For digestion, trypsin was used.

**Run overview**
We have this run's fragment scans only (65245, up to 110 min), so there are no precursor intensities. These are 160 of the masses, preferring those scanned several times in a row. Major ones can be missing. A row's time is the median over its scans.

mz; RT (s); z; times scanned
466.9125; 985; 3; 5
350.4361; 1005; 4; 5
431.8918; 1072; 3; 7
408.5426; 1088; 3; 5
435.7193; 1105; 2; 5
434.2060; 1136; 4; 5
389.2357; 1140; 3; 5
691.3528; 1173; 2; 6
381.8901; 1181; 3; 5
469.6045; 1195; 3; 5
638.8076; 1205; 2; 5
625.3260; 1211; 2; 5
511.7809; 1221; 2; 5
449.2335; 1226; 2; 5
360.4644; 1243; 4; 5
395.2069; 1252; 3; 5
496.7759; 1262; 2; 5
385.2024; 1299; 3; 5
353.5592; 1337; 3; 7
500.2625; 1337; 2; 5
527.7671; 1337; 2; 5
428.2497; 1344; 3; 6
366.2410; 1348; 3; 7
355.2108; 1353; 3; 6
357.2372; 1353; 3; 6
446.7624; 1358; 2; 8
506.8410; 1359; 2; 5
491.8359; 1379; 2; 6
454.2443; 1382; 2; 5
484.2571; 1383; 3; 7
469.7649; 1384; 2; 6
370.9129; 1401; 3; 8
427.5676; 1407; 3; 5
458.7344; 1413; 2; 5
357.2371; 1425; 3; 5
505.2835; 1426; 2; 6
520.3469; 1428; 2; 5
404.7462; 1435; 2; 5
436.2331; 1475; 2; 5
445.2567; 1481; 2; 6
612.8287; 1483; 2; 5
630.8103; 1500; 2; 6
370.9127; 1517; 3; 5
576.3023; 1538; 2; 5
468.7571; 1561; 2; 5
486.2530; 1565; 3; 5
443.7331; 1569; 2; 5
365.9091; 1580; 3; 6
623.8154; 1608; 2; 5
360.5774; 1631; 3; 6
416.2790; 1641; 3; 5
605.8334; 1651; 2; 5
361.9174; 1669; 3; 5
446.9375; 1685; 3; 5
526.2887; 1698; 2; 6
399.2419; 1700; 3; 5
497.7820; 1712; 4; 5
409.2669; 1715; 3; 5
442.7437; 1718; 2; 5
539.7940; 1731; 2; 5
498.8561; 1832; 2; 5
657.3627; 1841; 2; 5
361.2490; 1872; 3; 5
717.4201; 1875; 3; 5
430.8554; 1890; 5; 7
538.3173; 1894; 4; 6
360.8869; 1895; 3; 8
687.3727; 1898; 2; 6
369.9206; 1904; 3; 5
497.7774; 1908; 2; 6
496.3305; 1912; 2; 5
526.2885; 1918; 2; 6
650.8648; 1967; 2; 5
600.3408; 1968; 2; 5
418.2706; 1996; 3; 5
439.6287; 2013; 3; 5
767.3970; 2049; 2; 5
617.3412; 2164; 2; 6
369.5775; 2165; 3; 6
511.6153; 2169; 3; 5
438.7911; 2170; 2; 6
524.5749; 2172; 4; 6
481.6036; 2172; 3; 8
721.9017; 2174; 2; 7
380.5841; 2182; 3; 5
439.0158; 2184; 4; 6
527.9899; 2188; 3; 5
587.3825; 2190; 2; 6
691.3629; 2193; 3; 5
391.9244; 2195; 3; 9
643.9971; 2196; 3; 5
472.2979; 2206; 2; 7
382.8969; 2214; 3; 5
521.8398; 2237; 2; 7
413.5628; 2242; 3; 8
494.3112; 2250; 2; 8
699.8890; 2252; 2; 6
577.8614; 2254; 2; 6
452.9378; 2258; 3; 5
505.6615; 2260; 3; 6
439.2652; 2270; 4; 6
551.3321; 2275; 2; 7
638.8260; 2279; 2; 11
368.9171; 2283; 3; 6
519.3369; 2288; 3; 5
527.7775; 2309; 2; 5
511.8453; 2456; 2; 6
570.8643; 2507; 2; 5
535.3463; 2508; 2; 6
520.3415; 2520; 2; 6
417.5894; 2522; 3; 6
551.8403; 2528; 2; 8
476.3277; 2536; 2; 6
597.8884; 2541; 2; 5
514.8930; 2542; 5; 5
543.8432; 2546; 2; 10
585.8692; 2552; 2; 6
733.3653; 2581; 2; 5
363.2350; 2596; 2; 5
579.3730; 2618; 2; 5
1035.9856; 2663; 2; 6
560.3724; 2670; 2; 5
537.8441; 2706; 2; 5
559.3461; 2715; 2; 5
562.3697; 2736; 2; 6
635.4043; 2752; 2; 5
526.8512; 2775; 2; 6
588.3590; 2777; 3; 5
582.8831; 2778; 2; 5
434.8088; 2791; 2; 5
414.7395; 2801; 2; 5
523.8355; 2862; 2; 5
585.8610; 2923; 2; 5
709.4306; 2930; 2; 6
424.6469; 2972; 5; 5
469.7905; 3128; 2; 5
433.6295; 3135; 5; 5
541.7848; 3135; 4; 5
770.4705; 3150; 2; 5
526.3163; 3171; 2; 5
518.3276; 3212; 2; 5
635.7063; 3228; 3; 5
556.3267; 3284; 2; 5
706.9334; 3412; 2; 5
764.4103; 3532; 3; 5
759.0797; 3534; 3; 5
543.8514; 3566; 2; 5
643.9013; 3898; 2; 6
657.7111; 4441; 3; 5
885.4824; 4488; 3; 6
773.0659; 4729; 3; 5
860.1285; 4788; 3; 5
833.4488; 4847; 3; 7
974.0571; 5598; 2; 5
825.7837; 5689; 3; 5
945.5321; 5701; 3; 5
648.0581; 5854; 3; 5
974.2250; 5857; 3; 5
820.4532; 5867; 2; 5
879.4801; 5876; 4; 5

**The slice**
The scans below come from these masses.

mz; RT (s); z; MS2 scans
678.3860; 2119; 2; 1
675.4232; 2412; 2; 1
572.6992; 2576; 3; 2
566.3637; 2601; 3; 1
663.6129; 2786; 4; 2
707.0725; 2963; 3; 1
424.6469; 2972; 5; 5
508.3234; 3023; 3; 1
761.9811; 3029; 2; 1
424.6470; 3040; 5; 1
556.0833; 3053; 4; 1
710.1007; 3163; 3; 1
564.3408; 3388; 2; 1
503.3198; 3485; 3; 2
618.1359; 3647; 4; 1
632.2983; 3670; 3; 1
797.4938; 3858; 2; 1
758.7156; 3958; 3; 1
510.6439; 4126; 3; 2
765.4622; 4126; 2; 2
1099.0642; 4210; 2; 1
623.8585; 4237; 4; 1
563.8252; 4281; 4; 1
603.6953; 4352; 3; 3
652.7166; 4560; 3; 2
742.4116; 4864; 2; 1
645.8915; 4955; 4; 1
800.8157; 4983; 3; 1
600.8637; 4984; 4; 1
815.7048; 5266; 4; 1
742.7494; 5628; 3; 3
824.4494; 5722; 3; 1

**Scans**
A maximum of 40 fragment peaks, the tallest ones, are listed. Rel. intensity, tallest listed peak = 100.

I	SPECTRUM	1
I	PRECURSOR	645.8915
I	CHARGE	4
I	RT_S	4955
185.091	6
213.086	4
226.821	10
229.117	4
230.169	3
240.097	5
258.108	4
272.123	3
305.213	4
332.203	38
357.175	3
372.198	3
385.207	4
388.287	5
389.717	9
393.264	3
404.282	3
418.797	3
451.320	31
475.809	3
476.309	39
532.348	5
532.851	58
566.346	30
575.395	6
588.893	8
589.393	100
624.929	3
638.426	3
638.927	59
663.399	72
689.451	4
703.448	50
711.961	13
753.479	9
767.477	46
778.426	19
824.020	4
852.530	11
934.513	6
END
Sequence: (tmtpro)-VK(tmtpro)DIIVEQLGVDPDK(tmtpro)
Conf.: almost certain
Lower-ranked matches: none
Assigned peaks: 185.091: DP-CO internal; 213.086: DP internal; 229.117: DI internal; 240.097: EQ-H2O internal; 258.108: EQ internal; 272.123: GVD internal; 305.213: cleaved tag; 332.203: y(3)^2; 357.175: VEQ internal; 385.207: LGVD internal; 389.717: y(4)^2; 404.282: b(1); 418.797: b(2)^2; 451.320: y(1); 476.309: b(3)^2; 532.851: b(4)^2; 566.346: y(2); 589.393: b(5)^2; 638.927: b(6)^2; 663.399: y(3); 703.448: b(7)^2; 767.477: b(8)^2; 778.426: y(4); 824.020: b(9)^2; 852.530: b(10)^2; 934.513: y(6)

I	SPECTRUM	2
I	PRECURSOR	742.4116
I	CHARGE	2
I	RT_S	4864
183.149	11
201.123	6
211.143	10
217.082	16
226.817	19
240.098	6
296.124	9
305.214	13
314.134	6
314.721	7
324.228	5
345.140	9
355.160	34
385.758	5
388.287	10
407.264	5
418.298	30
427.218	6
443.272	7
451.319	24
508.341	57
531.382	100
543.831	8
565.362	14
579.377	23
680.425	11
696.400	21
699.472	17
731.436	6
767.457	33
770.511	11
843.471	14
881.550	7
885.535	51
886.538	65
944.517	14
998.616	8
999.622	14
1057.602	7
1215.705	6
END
Sequence: DTPILTFMNK(tmtpro)
Conf.: almost certain
Lower-ranked matches: none
Assigned peaks: 217.082: b(2); 296.124: b(3)-H2O; 305.214: cleaved tag; 314.134: b(3); 427.218: b(4); 451.319: y(1); 565.362: y(2); 696.400: y(3); 843.471: y(4); 944.517: y(5); 1057.602: y(6)

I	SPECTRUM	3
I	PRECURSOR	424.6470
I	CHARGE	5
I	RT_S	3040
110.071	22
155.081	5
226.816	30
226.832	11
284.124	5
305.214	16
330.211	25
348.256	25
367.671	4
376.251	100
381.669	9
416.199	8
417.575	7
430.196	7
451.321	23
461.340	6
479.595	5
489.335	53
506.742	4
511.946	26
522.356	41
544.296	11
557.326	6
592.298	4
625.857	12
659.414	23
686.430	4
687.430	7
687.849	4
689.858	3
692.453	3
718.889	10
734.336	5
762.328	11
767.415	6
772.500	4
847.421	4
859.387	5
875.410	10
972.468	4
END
Sequence: (tmtpro)-ALPPGEHGFHIHAK(tmtpro)
Conf.: almost certain
Lower-ranked matches: none
Assigned peaks: 110.071: Imm-H; 155.081: PG internal; 284.124: PGE internal; 305.214: cleaved tag; 330.211: y(3)^2; 348.256: a(1); 376.251: b(1); 417.575: y(8)^3; 451.321: y(1); 461.340: a(2); 479.595: y(10)^3; 489.335: b(2); 511.946: y(11)^3; 522.356: y(2); 544.296: y(12)^3; 557.326: y(7)^2; 625.857: y(8)^2; 659.414: y(3); 718.889: y(10)^2; 767.415: y(11)^2; 772.500: y(4)

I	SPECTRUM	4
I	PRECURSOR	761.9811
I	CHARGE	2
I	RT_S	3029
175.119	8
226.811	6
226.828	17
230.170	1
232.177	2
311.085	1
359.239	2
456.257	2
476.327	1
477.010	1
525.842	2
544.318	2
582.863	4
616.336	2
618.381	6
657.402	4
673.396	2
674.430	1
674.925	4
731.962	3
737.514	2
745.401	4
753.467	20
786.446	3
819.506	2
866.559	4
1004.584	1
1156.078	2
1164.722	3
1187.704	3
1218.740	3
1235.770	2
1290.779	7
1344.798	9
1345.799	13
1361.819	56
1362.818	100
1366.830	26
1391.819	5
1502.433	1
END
Sequence: (tmtpro)-K(tmtpro)ELANAIR
Conf.: almost certain
Lower-ranked matches: none
Assigned peaks: 175.119: y(1); 359.239: y(3); 456.257: y(4)-NH3; 525.842: b(4)^2; 544.318: y(5); 582.863: b(5)^2; 618.381: b(6)^2; 657.402: y(6); 674.925: b(7)^2; 737.514: b(1); 753.467: p-NH3^2; 786.446: y(7); 866.559: b(2); 1164.722: b(5); 1218.740: b(6)-NH3; 1235.770: b(6)

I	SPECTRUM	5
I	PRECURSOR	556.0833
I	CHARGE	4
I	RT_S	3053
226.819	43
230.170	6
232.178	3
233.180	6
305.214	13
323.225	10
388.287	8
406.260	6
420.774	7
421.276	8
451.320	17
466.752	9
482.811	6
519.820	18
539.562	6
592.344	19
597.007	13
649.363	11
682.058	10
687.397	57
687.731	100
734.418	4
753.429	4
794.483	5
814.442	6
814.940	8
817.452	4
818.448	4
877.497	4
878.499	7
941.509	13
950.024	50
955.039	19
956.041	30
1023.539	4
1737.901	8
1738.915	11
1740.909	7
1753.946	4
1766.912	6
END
Sequence: (tmtpro)-TTEK(tmtpro)DNLGFRK(tmtpro)
Conf.: almost certain
Lower-ranked matches: none
Assigned peaks: 305.214: cleaved tag; 406.260: b(1); 451.320: y(1); 519.820: y(6)^2; 592.344: b(5)^2; 649.363: b(6)^2; 734.418: b(8)^2; 794.483: y(4)-NH3; 877.497: b(10)-NH3^2

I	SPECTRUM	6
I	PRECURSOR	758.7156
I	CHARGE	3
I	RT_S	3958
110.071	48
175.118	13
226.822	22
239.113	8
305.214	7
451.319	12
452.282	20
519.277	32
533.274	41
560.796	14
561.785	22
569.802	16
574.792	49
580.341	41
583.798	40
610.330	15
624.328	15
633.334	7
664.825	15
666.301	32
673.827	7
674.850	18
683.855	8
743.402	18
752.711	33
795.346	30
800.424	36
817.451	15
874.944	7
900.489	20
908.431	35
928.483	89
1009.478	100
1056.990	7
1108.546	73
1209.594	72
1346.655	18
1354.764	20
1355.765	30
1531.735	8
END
Sequence: (tmtpro)-FQYGQHTVTLETGMMAR
Conf.: almost certain
Lower-ranked matches: none
Assigned peaks: 110.071: Imm-H; 175.118: y(1); 239.113: HT internal; 305.214: cleaved tag; 452.282: b(1); 533.274: b(6)^2; 574.792: b(7)-H2O^2; 580.341: b(2); 583.798: b(7)^2; 624.328: b(8)-H2O^2; 633.334: b(8)^2; 664.825: y(12)-H2O^2; 666.301: y(6); 673.827: y(12)^2; 674.850: b(9)-H2O^2; 683.855: b(9)^2; 743.402: b(3); 752.711: p-H2O^3; 795.346: y(7); 800.424: b(4); 874.944: b(13)-H2O^2; 900.489: a(5); 908.431: y(8); 928.483: b(5); 1009.478: y(9); 1108.546: y(10); 1209.594: y(11); 1346.655: y(12); 1531.735: y(14)

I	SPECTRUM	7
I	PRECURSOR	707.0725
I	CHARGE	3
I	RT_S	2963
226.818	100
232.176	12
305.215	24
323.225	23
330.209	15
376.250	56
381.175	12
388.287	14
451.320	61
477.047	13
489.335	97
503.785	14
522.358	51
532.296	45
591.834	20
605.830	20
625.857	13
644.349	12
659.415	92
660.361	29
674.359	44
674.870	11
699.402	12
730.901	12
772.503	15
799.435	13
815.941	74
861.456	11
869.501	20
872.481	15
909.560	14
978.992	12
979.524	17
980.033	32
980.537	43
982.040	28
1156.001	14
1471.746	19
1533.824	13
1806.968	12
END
The same neutral mass as scan 3, in a different charge state. The peaks in common include that scan's b(1), b(2), y(1), y(2), y(3), y(3)^2, y(4) and y(8)^2.
Sequence: (tmtpro)-ALPPGEHGFHIHAK(tmtpro)
Conf.: almost certain
Lower-ranked matches: none
Assigned peaks: 305.215: cleaved tag; 330.209: y(3)^2; 376.250: b(1); 381.175: PPGE internal; 451.320: y(1); 489.335: b(2); 503.785: b(7)^2; 522.358: y(2); 532.296: b(8)^2; 605.830: b(9)^2; 625.857: y(8)^2; 659.415: y(3); 674.359: b(10)^2; 730.901: b(11)^2; 772.503: y(4); 799.435: b(12)^2; 815.941: y(12)^2; 869.501: b(6); 872.481: y(13)^2; 909.560: y(5); 1533.824: y(11)

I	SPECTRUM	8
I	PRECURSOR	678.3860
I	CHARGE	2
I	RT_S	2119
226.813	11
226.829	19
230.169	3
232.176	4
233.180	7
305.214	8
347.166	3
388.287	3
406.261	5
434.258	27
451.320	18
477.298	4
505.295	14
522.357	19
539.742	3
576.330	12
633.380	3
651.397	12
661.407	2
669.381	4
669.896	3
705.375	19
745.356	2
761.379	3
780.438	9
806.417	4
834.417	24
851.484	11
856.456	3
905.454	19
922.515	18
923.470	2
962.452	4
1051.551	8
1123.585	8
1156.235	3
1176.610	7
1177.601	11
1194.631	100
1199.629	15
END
Sequence: (tmtpro)-EAAEQ(deam)AK(tmtpro)
Conf.: almost certain
Lower-ranked matches: none
Assigned peaks: 305.214: cleaved tag; 406.261: a(1); 434.258: b(1); 451.320: y(1); 477.298: a(2); 505.295: b(2); 522.357: y(2); 576.330: b(3); 651.397: y(3); 669.381: p-H2O^2; 705.375: b(4); 780.438: y(4); 806.417: a(5); 834.417: b(5); 851.484: y(5); 905.454: b(6); 922.515: y(6)

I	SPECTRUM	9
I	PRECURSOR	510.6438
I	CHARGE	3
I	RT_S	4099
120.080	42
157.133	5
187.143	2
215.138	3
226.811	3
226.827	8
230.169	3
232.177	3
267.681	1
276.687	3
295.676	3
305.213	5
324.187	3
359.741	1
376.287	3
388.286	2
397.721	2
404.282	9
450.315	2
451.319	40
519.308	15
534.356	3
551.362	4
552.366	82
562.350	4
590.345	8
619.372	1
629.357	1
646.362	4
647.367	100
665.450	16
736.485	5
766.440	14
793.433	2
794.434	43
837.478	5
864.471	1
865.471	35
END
Sequence: (tmtpro)-VDAGFAITK(tmtpro)
Conf.: almost certain
Lower-ranked matches: none
Assigned peaks: 120.080: Imm-F; 187.143: IT-CO internal; 215.138: IT internal; 267.681: y(2)-H2O^2; 276.687: y(2)^2; 305.213: cleaved tag; 359.741: y(4)-H2O^2; 376.287: a(1); 404.282: b(1); 451.319: y(1); 519.308: b(2); 534.356: y(2)-H2O; 552.366: y(2); 562.350: a(3); 590.345: b(3); 619.372: a(4); 629.357: b(4)-H2O; 647.367: b(4); 665.450: y(3); 736.485: y(4); 766.440: a(5); 794.434: b(5); 837.478: a(6); 865.471: b(6)

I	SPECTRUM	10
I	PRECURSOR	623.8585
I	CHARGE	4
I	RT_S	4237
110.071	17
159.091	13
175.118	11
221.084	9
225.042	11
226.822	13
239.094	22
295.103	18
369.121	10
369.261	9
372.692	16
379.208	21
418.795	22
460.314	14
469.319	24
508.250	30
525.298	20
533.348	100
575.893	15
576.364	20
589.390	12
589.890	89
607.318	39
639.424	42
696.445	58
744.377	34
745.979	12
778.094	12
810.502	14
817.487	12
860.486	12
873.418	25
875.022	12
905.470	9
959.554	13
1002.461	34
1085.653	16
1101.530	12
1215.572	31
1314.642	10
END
Sequence: (tmtpro)-K(tmtpro)VTQLVNVEEHVEGFR
Conf.: almost certain
Lower-ranked matches: none
Assigned peaks: 110.071: Imm-H; 175.118: y(1); 369.261: b(1)^2; 372.692: y(6)^2; 379.208: y(3); 418.795: b(2)^2; 460.314: b(3)-H2O^2; 469.319: b(3)^2; 508.250: y(4); 533.348: b(4)^2; 589.890: b(5)^2; 607.318: y(5); 639.424: b(6)^2; 696.445: b(7)^2; 744.377: y(6); 745.979: b(8)^2; 810.502: b(9)^2; 873.418: y(7); 875.022: b(10)^2; 1002.461: y(8); 1101.530: y(9); 1215.572: y(10); 1314.642: y(11)

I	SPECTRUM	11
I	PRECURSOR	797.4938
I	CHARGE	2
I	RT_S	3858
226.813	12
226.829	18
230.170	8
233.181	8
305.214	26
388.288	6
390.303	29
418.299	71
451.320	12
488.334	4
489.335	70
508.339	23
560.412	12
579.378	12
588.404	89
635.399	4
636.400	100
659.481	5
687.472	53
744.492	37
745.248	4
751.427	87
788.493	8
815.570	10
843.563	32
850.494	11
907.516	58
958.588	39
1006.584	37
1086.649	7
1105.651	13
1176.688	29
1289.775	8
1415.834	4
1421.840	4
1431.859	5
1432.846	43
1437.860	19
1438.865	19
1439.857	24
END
Sequence: (tmtpro)-IALDAGLGQK(tmtpro)
Conf.: highly likely
Lower-ranked matches: none
Assigned peaks: 305.214: cleaved tag; 390.303: a(1); 418.299: b(1); 451.320: y(1); 489.335: b(2); 579.378: y(2); 636.400: y(3); 958.588: b(7); 1105.651: y(8); 1176.688: y(9)

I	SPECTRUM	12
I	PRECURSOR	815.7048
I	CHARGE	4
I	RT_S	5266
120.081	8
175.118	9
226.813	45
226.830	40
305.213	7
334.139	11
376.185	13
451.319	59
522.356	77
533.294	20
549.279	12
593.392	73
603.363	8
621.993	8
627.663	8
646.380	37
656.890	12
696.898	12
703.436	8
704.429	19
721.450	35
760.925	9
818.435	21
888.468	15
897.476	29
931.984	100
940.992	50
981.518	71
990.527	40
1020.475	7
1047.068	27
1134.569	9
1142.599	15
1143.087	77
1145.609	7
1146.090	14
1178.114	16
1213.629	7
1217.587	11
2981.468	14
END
Sequence: (tmtpro)-NNIPVIAQHTGADSASVIFDAIQAAK(tmtpro)
Conf.: almost certain
Lower-ranked matches: none
Assigned peaks: 120.081: Imm-F; 305.213: cleaved tag; 334.139: FDA internal; 376.185: IFD internal; 451.319: y(1); 522.356: y(2); 533.294: b(2); 593.392: y(3); 646.380: b(3); 696.898: b(10)^2; 703.436: y(4)-H2O; 704.429: y(4)-NH3; 721.450: y(4); 760.925: b(12)^2; 818.435: b(13)^2; 888.468: b(15)-H2O^2; 897.476: b(15)^2; 931.984: b(16)-H2O^2; 940.992: b(16)^2; 981.518: b(17)-H2O^2; 990.527: b(17)^2; 1047.068: b(18)^2; 1178.114: b(20)^2; 1213.629: b(21)^2

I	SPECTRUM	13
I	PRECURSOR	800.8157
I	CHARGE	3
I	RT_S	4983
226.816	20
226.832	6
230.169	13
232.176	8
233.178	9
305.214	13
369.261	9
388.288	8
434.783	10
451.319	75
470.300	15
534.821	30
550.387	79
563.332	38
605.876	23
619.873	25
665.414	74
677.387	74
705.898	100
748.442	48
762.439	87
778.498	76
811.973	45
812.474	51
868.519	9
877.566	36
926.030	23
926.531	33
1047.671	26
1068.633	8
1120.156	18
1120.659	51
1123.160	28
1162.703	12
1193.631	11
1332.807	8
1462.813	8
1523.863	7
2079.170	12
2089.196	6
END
Sequence: (tmtpro)-K(tmtpro)MAEGIDGLVLDVK(tmtpro)
Conf.: almost certain
Lower-ranked matches: none
Assigned peaks: 305.214: cleaved tag; 369.261: b(1)^2; 434.783: b(2)^2; 451.319: y(1); 470.300: b(3)^2; 534.821: b(4)^2; 550.387: y(2); 563.332: b(5)^2; 619.873: b(6)^2; 665.414: y(3); 677.387: b(7)^2; 705.898: b(8)^2; 762.439: b(9)^2; 778.498: y(4); 811.973: b(10)^2; 812.474: b(10)^2+i; 868.519: b(11)^2; 877.566: y(5); 926.030: b(12)^2; 926.531: b(12)^2+i; 1047.671: y(7); 1068.633: b(4); 1162.703: y(8); 1332.807: y(10); 1523.863: b(9)

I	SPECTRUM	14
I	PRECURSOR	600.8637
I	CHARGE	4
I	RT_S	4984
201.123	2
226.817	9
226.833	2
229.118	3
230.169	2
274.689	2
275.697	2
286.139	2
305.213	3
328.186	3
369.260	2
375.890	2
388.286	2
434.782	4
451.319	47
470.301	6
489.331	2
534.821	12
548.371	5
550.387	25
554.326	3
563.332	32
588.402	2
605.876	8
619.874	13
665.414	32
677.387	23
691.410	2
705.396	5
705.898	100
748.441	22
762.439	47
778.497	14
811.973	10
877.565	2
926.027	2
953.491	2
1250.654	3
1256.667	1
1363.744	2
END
Same neutral mass as scan 13, in a different charge state and at about the same time. The peaks in common include scan 13's b(9)^2, b(10)^2, b(12)^2, y(1), y(2), y(3), y(4) and y(5).
Sequence: (tmtpro)-K(tmtpro)MAEGIDGLVLDVK(tmtpro)
Conf.: almost certain
Lower-ranked matches: none
Assigned peaks: 201.123: ID-CO internal; 229.118: ID internal; 275.697: y(2)^2; 286.139: GID internal; 305.213: cleaved tag; 328.186: VLD internal; 369.260: b(1)^2; 434.782: b(2)^2; 451.319: y(1); 470.301: b(3)^2; 534.821: b(4)^2; 550.387: y(2); 554.326: b(5)-H2O^2; 563.332: b(5)^2; 619.874: b(6)^2; 665.414: y(3); 677.387: b(7)^2; 705.898: b(8)^2; 762.439: b(9)^2; 778.497: y(4); 811.973: b(10)^2; 877.565: y(5); 926.027: b(12)^2

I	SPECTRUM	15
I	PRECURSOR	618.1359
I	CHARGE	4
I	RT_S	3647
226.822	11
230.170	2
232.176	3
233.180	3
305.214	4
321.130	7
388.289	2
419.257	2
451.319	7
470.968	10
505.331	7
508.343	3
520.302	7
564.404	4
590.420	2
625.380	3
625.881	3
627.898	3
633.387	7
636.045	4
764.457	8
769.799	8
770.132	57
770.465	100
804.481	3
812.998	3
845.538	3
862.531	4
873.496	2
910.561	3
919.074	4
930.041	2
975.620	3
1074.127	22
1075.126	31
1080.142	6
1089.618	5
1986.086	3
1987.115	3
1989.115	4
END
Sequence: (tmtpro)-NTIIVVDRK(tmtpro)EELK(tmtpro)
Conf.: almost certain
Lower-ranked matches: none
Assigned peaks: 305.214: cleaved tag; 419.257: b(1); 451.319: y(1); 470.968: y(6)^3; 520.302: b(2); 564.404: y(2); 627.898: y(5)^2; 633.387: b(3); 636.045: b(11)^3; 804.481: y(4)-H2O; 812.998: y(8)^2; 845.538: b(5); 862.531: y(9)^2; 910.561: y(10)-NH3^2; 919.074: y(10)^2; 975.620: y(11)^2

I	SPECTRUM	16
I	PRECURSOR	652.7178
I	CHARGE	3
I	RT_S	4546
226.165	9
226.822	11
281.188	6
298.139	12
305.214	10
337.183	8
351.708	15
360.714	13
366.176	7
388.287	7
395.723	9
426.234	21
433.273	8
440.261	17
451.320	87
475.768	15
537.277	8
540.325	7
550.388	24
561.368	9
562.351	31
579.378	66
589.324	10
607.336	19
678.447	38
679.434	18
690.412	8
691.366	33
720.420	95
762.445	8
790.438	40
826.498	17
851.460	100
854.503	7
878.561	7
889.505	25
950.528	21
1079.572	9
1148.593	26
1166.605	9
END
Sequence: (tmtpro)-NAGSGVVLQFEVK(tmtpro)
Conf.: almost certain
Lower-ranked matches: none
Assigned peaks: 226.165: y(1)^2; 305.214: cleaved tag; 451.320: y(1); 550.388: y(2); 679.434: y(3); 691.366: b(5); 762.445: a(6); 790.438: b(6); 826.498: y(4); 889.505: b(7)

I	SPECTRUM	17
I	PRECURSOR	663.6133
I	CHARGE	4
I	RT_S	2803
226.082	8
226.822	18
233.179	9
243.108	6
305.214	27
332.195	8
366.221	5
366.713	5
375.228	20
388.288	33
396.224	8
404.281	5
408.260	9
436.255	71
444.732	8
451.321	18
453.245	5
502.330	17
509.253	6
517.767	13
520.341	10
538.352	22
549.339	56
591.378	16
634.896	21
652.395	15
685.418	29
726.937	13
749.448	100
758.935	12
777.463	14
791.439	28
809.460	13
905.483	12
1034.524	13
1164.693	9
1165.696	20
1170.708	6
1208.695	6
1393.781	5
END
Sequence: (tmtpro)-MINQNETM(ox)TSK(tmtpro)PNSK(tmtpro)
Conf.: almost certain
Lower-ranked matches: none
Assigned peaks: 243.108: NQ internal; 305.214: cleaved tag; 366.221: y(4)-H2O^2; 366.713: y(4)-NH3^2; 375.228: y(4)^2; 408.260: a(1); 436.255: b(1); 451.321: y(1); 520.341: y(2)-H2O; 538.352: y(2); 549.339: b(2); 591.378: y(5)^2; 634.896: y(6)^2; 652.395: y(3); 685.418: y(7)^2; 726.937: y(8)-CH4SO^2; 749.448: y(4); 758.935: y(8)^2; 777.463: y(9)-CH4SO^2; 791.439: b(4); 809.460: y(9)^2; 905.483: b(5); 1034.524: b(6)

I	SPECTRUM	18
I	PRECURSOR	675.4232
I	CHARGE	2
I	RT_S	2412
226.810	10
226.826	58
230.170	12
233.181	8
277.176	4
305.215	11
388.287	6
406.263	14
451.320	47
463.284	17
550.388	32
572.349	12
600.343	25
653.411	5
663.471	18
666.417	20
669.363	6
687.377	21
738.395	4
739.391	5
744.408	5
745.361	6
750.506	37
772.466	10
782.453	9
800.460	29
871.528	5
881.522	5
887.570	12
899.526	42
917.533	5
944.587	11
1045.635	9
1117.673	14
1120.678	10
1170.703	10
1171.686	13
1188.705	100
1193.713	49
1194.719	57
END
Sequence: (tmtpro)-TGHSLVK(tmtpro)
Conf.: almost certain
Lower-ranked matches: none
Assigned peaks: 305.215: cleaved tag; 406.263: b(1); 451.320: y(1); 463.284: b(2); 550.388: y(2); 572.349: a(3); 600.343: b(3); 663.471: y(3); 666.417: p-H2O^2; 669.363: b(4)-H2O; 687.377: b(4); 750.506: y(4); 772.466: a(5); 782.453: b(5)-H2O; 800.460: b(5); 871.528: a(6); 881.522: b(6)-H2O; 887.570: y(5); 899.526: b(6); 944.587: y(6)

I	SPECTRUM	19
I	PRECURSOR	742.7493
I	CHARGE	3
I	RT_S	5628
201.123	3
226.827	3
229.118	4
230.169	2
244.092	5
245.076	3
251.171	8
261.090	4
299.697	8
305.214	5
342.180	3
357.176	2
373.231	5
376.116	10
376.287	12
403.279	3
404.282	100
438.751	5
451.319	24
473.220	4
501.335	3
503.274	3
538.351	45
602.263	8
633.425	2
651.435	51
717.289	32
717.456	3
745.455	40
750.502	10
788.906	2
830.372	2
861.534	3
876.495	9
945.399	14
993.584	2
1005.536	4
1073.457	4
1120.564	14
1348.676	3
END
Sequence: (tmtpro)-VPPFMEDLDQVLSK(tmtpro)
Conf.: almost certain
Lower-ranked matches: none
Assigned peaks: 201.123: LS internal; 229.118: DL internal; 244.092: DQ internal; 245.076: ED internal; 261.090: ME internal; 305.214: cleaved tag; 342.180: PPF internal; 357.176: LDQ internal; 376.116: MED internal; 376.287: a(1); 404.282: b(1); 451.319: y(1); 473.220: PPFM internal; 501.335: b(2); 538.351: y(2); 602.263: PPFME internal; 633.425: y(3)-H2O; 651.435: y(3); 717.289: PPFMED internal; 717.456: a(4); 745.455: b(4); 750.502: y(4); 861.534: y(5)-NH3; 876.495: b(5); 993.584: y(6); 1005.536: b(6); 1120.564: b(7); 1348.676: b(9)

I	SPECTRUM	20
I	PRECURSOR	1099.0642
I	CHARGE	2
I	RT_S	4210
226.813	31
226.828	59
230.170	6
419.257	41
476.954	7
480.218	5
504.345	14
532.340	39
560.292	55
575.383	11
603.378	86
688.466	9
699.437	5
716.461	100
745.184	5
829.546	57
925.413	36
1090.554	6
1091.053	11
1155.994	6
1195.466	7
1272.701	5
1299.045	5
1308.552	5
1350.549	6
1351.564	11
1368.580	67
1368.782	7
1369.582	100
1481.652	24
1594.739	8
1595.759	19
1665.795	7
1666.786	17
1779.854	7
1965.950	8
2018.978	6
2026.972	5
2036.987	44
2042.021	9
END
Sequence: (tmtpro)-NLALLPSGSDSYDTFHR
Conf.: highly likely
Lower-ranked matches: none
Assigned peaks: 419.257: b(1); 504.345: a(2); 532.340: b(2); 560.292: y(4); 575.383: a(3); 603.378: b(3); 688.466: a(4); 699.437: b(4)-NH3; 716.461: b(4); 829.546: b(5); 925.413: y(7); 1090.554: p-NH3^2; 1091.053: p-NH3^2+i; 1272.701: b(10); 1368.580: y(12); 1369.582: y(12)+i; 1481.652: y(13); 1594.739: y(14); 1665.795: y(15)

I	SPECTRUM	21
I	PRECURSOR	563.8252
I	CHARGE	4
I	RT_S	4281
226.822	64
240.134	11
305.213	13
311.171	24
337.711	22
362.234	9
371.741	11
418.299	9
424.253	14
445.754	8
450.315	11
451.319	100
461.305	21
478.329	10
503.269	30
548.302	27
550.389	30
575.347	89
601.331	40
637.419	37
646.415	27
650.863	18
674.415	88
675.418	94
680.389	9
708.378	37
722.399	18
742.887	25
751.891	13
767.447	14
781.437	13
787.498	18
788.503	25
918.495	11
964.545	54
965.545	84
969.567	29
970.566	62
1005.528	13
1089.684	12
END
Sequence: (tmtpro)-VFQ(deam)THSPVVDSISVK(tmtpro)
Conf.: highly likely
Lower-ranked matches: none
Assigned peaks: 305.213: cleaved tag; 451.319: y(1); 503.269: b(6)^2; 550.389: y(2); 601.331: b(8)^2; 637.419: y(3); 650.863: b(9)^2; 680.389: b(3); 708.378: b(10)^2; 742.887: b(11)-H2O^2; 751.891: b(11)^2; 781.437: b(4); 918.495: b(5); 1005.528: b(6)

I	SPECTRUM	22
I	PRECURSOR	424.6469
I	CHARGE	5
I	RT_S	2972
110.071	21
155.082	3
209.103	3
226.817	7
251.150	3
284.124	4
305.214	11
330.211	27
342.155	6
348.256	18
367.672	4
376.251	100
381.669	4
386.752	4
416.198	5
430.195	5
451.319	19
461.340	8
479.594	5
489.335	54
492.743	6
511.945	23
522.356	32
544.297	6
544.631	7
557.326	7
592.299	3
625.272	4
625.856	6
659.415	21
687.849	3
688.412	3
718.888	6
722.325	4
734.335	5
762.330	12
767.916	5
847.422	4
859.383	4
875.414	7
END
Same precursor as scan 3. The peaks in common include scan 3's y(3), y(3)^2, y(7)^2, y(8)^2, y(10)^2, y(10)^3, y(11)^3 and y(12)^3.
Sequence: (tmtpro)-ALPPGEHGFHIHAK(tmtpro)
Conf.: almost certain
Lower-ranked matches: none
Assigned peaks: 110.071: Imm-H; 155.082: PG internal; 209.103: HA internal; 251.150: HI internal; 284.124: PGE internal; 305.214: cleaved tag; 330.211: y(3)^2; 342.155: HGF internal; 348.256: a(1); 376.251: b(1); 386.752: y(4)^2; 451.319: y(1); 461.340: a(2); 479.594: y(10)^3; 489.335: b(2); 511.945: y(11)^3; 522.356: y(2); 544.297: y(12)^3; 544.631: y(12)^3+i; 557.326: y(7)^2; 625.272: PGEHGF internal; 625.856: y(8)^2; 659.415: y(3); 718.888: y(10)^2

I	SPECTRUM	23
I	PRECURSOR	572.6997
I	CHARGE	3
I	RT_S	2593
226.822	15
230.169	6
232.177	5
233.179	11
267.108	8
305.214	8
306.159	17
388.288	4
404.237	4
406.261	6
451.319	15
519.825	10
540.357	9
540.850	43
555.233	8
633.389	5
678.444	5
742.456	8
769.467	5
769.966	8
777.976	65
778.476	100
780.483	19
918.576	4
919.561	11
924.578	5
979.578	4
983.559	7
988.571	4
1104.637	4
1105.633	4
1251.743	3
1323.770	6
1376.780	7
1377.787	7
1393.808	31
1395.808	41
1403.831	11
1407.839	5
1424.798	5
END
Sequence: (tmtpro)-K(tmtpro)VSDLNK(tmtpro)
Conf.: highly likely
Lower-ranked matches: none
Assigned peaks: 305.214: cleaved tag; 451.319: y(1); 519.825: b(4)^2; 633.389: b(6)^2; 678.444: y(3); 979.578: y(6)

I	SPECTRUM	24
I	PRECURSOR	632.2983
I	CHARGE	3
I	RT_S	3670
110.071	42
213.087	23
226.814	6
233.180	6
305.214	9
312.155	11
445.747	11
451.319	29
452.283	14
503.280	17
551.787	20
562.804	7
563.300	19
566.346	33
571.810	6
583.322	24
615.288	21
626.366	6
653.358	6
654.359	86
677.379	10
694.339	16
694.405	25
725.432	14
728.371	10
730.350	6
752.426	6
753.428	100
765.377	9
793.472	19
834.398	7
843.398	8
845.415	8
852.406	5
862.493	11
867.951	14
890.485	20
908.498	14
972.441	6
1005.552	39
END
Sequence: (tmtpro)-EEMASAEDLGGYYR
Conf.: highly likely
Lower-ranked matches: none
Assigned peaks: 305.214: cleaved tag; 563.300: b(2); 615.288: y(5); 694.339: b(3); 728.371: y(6); 765.377: b(4); 834.398: b(5)-H2O; 843.398: y(7); 852.406: b(5); 972.441: y(8)
Looks chimeric with: (tmtpro)-FMAVHPDVQDK(tmtpro) [z=3] - 451.319: y(1); 566.346: y(2); 583.322: b(2); 654.359: b(3); 694.405: y(3); 753.428: b(4); 793.472: y(4); 890.485: b(5); 908.498: y(5); 1005.552: y(6)

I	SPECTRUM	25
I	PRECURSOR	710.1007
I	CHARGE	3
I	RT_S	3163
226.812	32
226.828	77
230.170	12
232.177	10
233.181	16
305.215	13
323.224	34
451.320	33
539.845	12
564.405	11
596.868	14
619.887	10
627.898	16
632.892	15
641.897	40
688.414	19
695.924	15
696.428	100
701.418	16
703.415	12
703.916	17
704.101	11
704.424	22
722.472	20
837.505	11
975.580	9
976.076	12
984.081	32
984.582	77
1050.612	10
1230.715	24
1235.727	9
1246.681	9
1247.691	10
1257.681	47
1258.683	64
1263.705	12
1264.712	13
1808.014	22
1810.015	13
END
Sequence: (tmtpro)-QNK(tmtpro)VNVDGTLK(tmtpro)
Conf.: almost certain
Lower-ranked matches: none
Assigned peaks: 305.215: cleaved tag; 451.320: y(1); 539.845: b(4)^2; 564.405: y(2); 596.868: b(5)^2; 703.916: b(7)^2; 704.101: p-H2O^3; 704.424: p-NH3^3; 722.472: y(4); 837.505: y(5); 1050.612: y(7)

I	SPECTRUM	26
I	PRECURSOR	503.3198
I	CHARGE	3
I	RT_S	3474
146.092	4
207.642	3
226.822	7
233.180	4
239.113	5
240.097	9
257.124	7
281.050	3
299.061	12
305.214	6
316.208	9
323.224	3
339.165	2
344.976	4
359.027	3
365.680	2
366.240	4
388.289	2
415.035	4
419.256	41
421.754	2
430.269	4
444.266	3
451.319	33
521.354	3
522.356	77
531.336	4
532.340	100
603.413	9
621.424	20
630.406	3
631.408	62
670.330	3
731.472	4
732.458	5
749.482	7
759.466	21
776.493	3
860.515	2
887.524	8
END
Sequence: (tmtpro)-NLVQQVAK(tmtpro)
Conf.: almost certain
Lower-ranked matches: none
Assigned peaks: 257.124: QQ internal; 305.214: cleaved tag; 419.256: b(1); 451.319: y(1); 522.356: y(2); 532.340: b(2); 603.413: a(3); 621.424: y(3); 631.408: b(3); 731.472: y(4)-H2O; 732.458: y(4)-NH3; 749.482: y(4); 759.466: b(4); 860.515: y(5)-NH3; 887.524: b(5)

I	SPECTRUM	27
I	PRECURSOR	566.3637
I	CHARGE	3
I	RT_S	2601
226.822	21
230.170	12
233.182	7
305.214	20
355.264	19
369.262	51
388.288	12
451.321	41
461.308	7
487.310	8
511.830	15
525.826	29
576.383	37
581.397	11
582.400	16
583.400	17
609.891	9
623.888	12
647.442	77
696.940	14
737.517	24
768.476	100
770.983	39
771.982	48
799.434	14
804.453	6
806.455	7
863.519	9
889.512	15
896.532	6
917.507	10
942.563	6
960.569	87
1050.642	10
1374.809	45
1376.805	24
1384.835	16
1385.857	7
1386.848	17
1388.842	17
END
Sequence: (tmtpro)-K(tmtpro)PSEPVK(tmtpro)
Conf.: almost certain
Lower-ranked matches: none
Assigned peaks: 305.214: cleaved tag; 369.262: b(1)^2; 451.321: y(1); 461.308: b(3)^2; 525.826: b(4)^2; 623.888: b(6)^2; 647.442: y(3); 737.517: b(1); 863.519: y(5); 942.563: y(6)-H2O; 960.569: y(6); 1050.642: b(4)

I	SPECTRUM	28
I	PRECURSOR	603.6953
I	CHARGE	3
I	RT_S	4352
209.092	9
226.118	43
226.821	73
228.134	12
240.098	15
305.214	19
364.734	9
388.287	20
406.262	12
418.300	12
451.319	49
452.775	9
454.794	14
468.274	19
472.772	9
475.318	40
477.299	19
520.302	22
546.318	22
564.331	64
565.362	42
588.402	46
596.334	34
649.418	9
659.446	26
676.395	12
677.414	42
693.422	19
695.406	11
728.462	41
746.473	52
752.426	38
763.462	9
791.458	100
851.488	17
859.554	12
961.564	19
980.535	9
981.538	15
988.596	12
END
Sequence: (tmtpro)-GILASIEQQNK(tmtpro)
Conf.: almost certain
Lower-ranked matches: none
Assigned peaks: 305.214: cleaved tag; 451.319: y(1); 475.318: b(2); 565.362: y(2); 588.402: b(3); 659.446: b(4); 676.395: y(3)-NH3; 693.422: y(3); 728.462: b(5)-H2O; 746.473: b(5); 859.554: b(6); 988.596: b(7)

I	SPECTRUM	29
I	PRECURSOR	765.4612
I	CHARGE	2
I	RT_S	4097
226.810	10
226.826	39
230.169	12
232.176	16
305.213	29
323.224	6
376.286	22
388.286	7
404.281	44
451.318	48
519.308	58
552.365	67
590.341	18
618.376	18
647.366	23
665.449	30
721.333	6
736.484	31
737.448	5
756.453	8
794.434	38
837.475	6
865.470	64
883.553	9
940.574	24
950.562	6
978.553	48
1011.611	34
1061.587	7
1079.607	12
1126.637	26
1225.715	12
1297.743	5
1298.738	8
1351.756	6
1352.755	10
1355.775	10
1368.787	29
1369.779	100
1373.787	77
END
The same neutral mass as scan 9, at another charge and at about the same time. The peaks in common include scan 9's b(3), b(4), b(5), b(6), y(1), y(2), y(3) and y(4).
Sequence: (tmtpro)-VDAGFAITK(tmtpro)
Conf.: almost certain
Lower-ranked matches: none
Assigned peaks: 305.213: cleaved tag; 376.286: a(1); 404.281: b(1); 451.318: y(1); 519.308: b(2); 552.365: y(2); 590.341: b(3); 647.366: b(4); 665.449: y(3); 736.484: y(4); 756.453: p-H2O^2; 794.434: b(5); 837.475: a(6); 865.470: b(6); 883.553: y(5); 940.574: y(6); 950.562: a(7); 978.553: b(7); 1011.611: y(7); 1061.587: b(8)-H2O; 1079.607: b(8); 1126.637: y(8)

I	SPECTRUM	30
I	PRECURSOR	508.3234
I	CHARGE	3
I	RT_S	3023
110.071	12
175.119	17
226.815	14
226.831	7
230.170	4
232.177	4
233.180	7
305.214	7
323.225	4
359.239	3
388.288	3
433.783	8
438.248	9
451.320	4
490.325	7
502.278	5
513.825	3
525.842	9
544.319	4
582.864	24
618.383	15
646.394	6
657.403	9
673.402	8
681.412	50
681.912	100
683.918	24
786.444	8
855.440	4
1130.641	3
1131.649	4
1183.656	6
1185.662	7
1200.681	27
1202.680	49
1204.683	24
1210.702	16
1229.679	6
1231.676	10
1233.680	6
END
Same neutral mass as scan 4, at another charge and at about the same time. The peaks in common include scan 4's b(4)^2, b(5)^2, b(6)^2, y(1), y(3), y(5), y(6) and y(7).
Sequence: (tmtpro)-K(tmtpro)ELANAIR
Conf.: almost certain
Lower-ranked matches: none
Assigned peaks: 175.119: y(1); 305.214: cleaved tag; 359.239: y(3); 433.783: b(2)^2; 490.325: b(3)^2; 525.842: b(4)^2; 544.319: y(5); 582.864: b(5)^2; 618.383: b(6)^2; 657.403: y(6); 786.444: y(7)

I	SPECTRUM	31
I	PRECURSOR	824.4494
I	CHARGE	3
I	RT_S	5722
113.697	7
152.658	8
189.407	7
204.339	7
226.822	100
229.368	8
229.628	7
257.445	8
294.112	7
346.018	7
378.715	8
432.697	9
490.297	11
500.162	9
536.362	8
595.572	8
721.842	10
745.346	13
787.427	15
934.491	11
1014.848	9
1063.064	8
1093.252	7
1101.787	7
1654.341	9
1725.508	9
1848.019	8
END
Sequence: no reliable match

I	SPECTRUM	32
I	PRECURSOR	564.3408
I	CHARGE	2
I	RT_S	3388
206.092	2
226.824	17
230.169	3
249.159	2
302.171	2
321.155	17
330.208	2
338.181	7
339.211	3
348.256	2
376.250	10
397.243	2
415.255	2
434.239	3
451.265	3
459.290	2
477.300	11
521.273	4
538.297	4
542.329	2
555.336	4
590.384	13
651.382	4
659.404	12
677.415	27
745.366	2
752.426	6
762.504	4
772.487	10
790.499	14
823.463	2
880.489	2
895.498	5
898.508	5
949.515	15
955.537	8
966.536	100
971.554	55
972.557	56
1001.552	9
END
Sequence: (tmtpro)-ATISLYR
Conf.: almost certain
Lower-ranked matches: none
Assigned peaks: 302.171: TIS internal; 321.155: y(2)-NH3; 338.181: y(2); 348.256: a(1); 376.250: b(1); 415.255: TISL internal; 434.239: y(3)-NH3; 451.265: y(3); 459.290: b(2)-H2O; 477.300: b(2); 521.273: y(4)-NH3; 538.297: y(4); 555.336: p-H2O^2; 590.384: b(3); 651.382: y(5); 659.404: b(4)-H2O; 677.415: b(4); 752.426: y(6); 762.504: a(5); 772.487: b(5)-H2O; 790.499: b(5)

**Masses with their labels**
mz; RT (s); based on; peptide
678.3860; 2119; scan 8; (tmtpro)-EAAEQ(deam)AK(tmtpro)
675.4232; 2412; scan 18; (tmtpro)-TGHSLVK(tmtpro)
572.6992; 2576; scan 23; (tmtpro)-K(tmtpro)VSDLNK(tmtpro)
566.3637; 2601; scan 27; (tmtpro)-K(tmtpro)PSEPVK(tmtpro)
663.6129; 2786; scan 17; (tmtpro)-MINQNETM(ox)TSK(tmtpro)PNSK(tmtpro)
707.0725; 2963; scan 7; (tmtpro)-ALPPGEHGFHIHAK(tmtpro)
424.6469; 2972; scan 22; (tmtpro)-ALPPGEHGFHIHAK(tmtpro)
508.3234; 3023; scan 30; (tmtpro)-K(tmtpro)ELANAIR
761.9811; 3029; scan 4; (tmtpro)-K(tmtpro)ELANAIR
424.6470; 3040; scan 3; (tmtpro)-ALPPGEHGFHIHAK(tmtpro)
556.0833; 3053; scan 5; (tmtpro)-TTEK(tmtpro)DNLGFRK(tmtpro)
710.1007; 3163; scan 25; (tmtpro)-QNK(tmtpro)VNVDGTLK(tmtpro)
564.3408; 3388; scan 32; (tmtpro)-ATISLYR
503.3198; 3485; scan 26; (tmtpro)-NLVQQVAK(tmtpro)
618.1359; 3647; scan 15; (tmtpro)-NTIIVVDRK(tmtpro)EELK(tmtpro)
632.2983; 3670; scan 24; (tmtpro)-EEMASAEDLGGYYR
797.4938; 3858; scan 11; (tmtpro)-IALDAGLGQK(tmtpro)
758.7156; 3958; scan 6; (tmtpro)-FQYGQHTVTLETGMMAR
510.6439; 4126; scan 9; (tmtpro)-VDAGFAITK(tmtpro)
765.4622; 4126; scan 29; (tmtpro)-VDAGFAITK(tmtpro)
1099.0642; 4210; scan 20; (tmtpro)-NLALLPSGSDSYDTFHR
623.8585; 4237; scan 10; (tmtpro)-K(tmtpro)VTQLVNVEEHVEGFR
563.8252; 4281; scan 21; (tmtpro)-VFQ(deam)THSPVVDSISVK(tmtpro)
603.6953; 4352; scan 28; (tmtpro)-GILASIEQQNK(tmtpro)
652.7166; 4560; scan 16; (tmtpro)-NAGSGVVLQFEVK(tmtpro)
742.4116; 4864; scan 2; DTPILTFMNK(tmtpro)
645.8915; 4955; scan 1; (tmtpro)-VK(tmtpro)DIIVEQLGVDPDK(tmtpro)
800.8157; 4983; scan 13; (tmtpro)-K(tmtpro)MAEGIDGLVLDVK(tmtpro)
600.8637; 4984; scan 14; (tmtpro)-K(tmtpro)MAEGIDGLVLDVK(tmtpro)
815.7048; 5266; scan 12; (tmtpro)-NNIPVIAQHTGADSASVIFDAIQAAK(tmtpro)
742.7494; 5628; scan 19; (tmtpro)-VPPFMEDLDQVLSK(tmtpro)
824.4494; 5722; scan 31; unknown